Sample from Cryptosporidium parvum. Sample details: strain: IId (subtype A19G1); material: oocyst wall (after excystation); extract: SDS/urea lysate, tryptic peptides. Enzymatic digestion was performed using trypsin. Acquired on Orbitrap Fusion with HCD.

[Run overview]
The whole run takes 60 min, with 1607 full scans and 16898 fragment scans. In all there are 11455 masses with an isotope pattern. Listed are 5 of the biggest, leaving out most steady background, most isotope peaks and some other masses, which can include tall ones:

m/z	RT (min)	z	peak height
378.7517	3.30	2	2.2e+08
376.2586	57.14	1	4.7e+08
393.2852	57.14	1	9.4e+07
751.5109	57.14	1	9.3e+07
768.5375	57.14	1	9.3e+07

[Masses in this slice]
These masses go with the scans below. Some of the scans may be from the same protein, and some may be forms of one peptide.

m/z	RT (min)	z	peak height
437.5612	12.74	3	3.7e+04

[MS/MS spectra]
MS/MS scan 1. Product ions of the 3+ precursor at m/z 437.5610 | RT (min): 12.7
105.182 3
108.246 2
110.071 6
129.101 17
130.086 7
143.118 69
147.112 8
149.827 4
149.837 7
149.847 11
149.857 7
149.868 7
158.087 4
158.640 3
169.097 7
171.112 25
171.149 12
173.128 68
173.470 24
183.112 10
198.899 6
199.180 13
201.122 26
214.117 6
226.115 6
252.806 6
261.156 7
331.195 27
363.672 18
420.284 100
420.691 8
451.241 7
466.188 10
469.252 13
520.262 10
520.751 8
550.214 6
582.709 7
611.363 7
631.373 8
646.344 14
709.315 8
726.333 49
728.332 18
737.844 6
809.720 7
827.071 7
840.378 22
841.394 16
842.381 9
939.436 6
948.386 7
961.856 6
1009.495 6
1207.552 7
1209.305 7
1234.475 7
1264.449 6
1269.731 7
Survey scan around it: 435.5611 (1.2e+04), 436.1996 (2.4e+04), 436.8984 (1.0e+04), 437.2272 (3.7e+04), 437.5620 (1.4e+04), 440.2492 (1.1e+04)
Peaks accounted for: 147.112: y_1+ +K | 261.156: y_2+ +N | 469.252: y_4+ +HA | 726.333: y_6+ +PC[+57.0215] | 363.672: y_6++ | 840.378: y_7+ +N | 420.691: y_7++ | 939.436: y_8+ +V | 520.751: y_9++ +T | 171.112: b_2+ +GL | 129.101: y_1-H2O+ | 130.086: y_1-NH3+ | 158.087: y_3-NH3++ | 451.241: y_4-H2O+ | 709.315: y_6-NH3+ | 143.118: a_2+ | 466.188: internal-PC[+57.0215]HA | 110.071: immonium H
Interpretation: GLVTVNPC[+57.0215]HANK picked at isotope +1 [99%]
Source protein: 26S proteasome regulatory subunit RPN1 (CPATCC_003857, A0A7S7RE98)

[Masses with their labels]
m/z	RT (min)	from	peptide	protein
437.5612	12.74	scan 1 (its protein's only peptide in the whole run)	GLVTVNPC[+57.0215]HANK picked at isotope +1	26S proteasome regulatory subunit RPN1 (A0A7S7RE98) (rests on one peptide)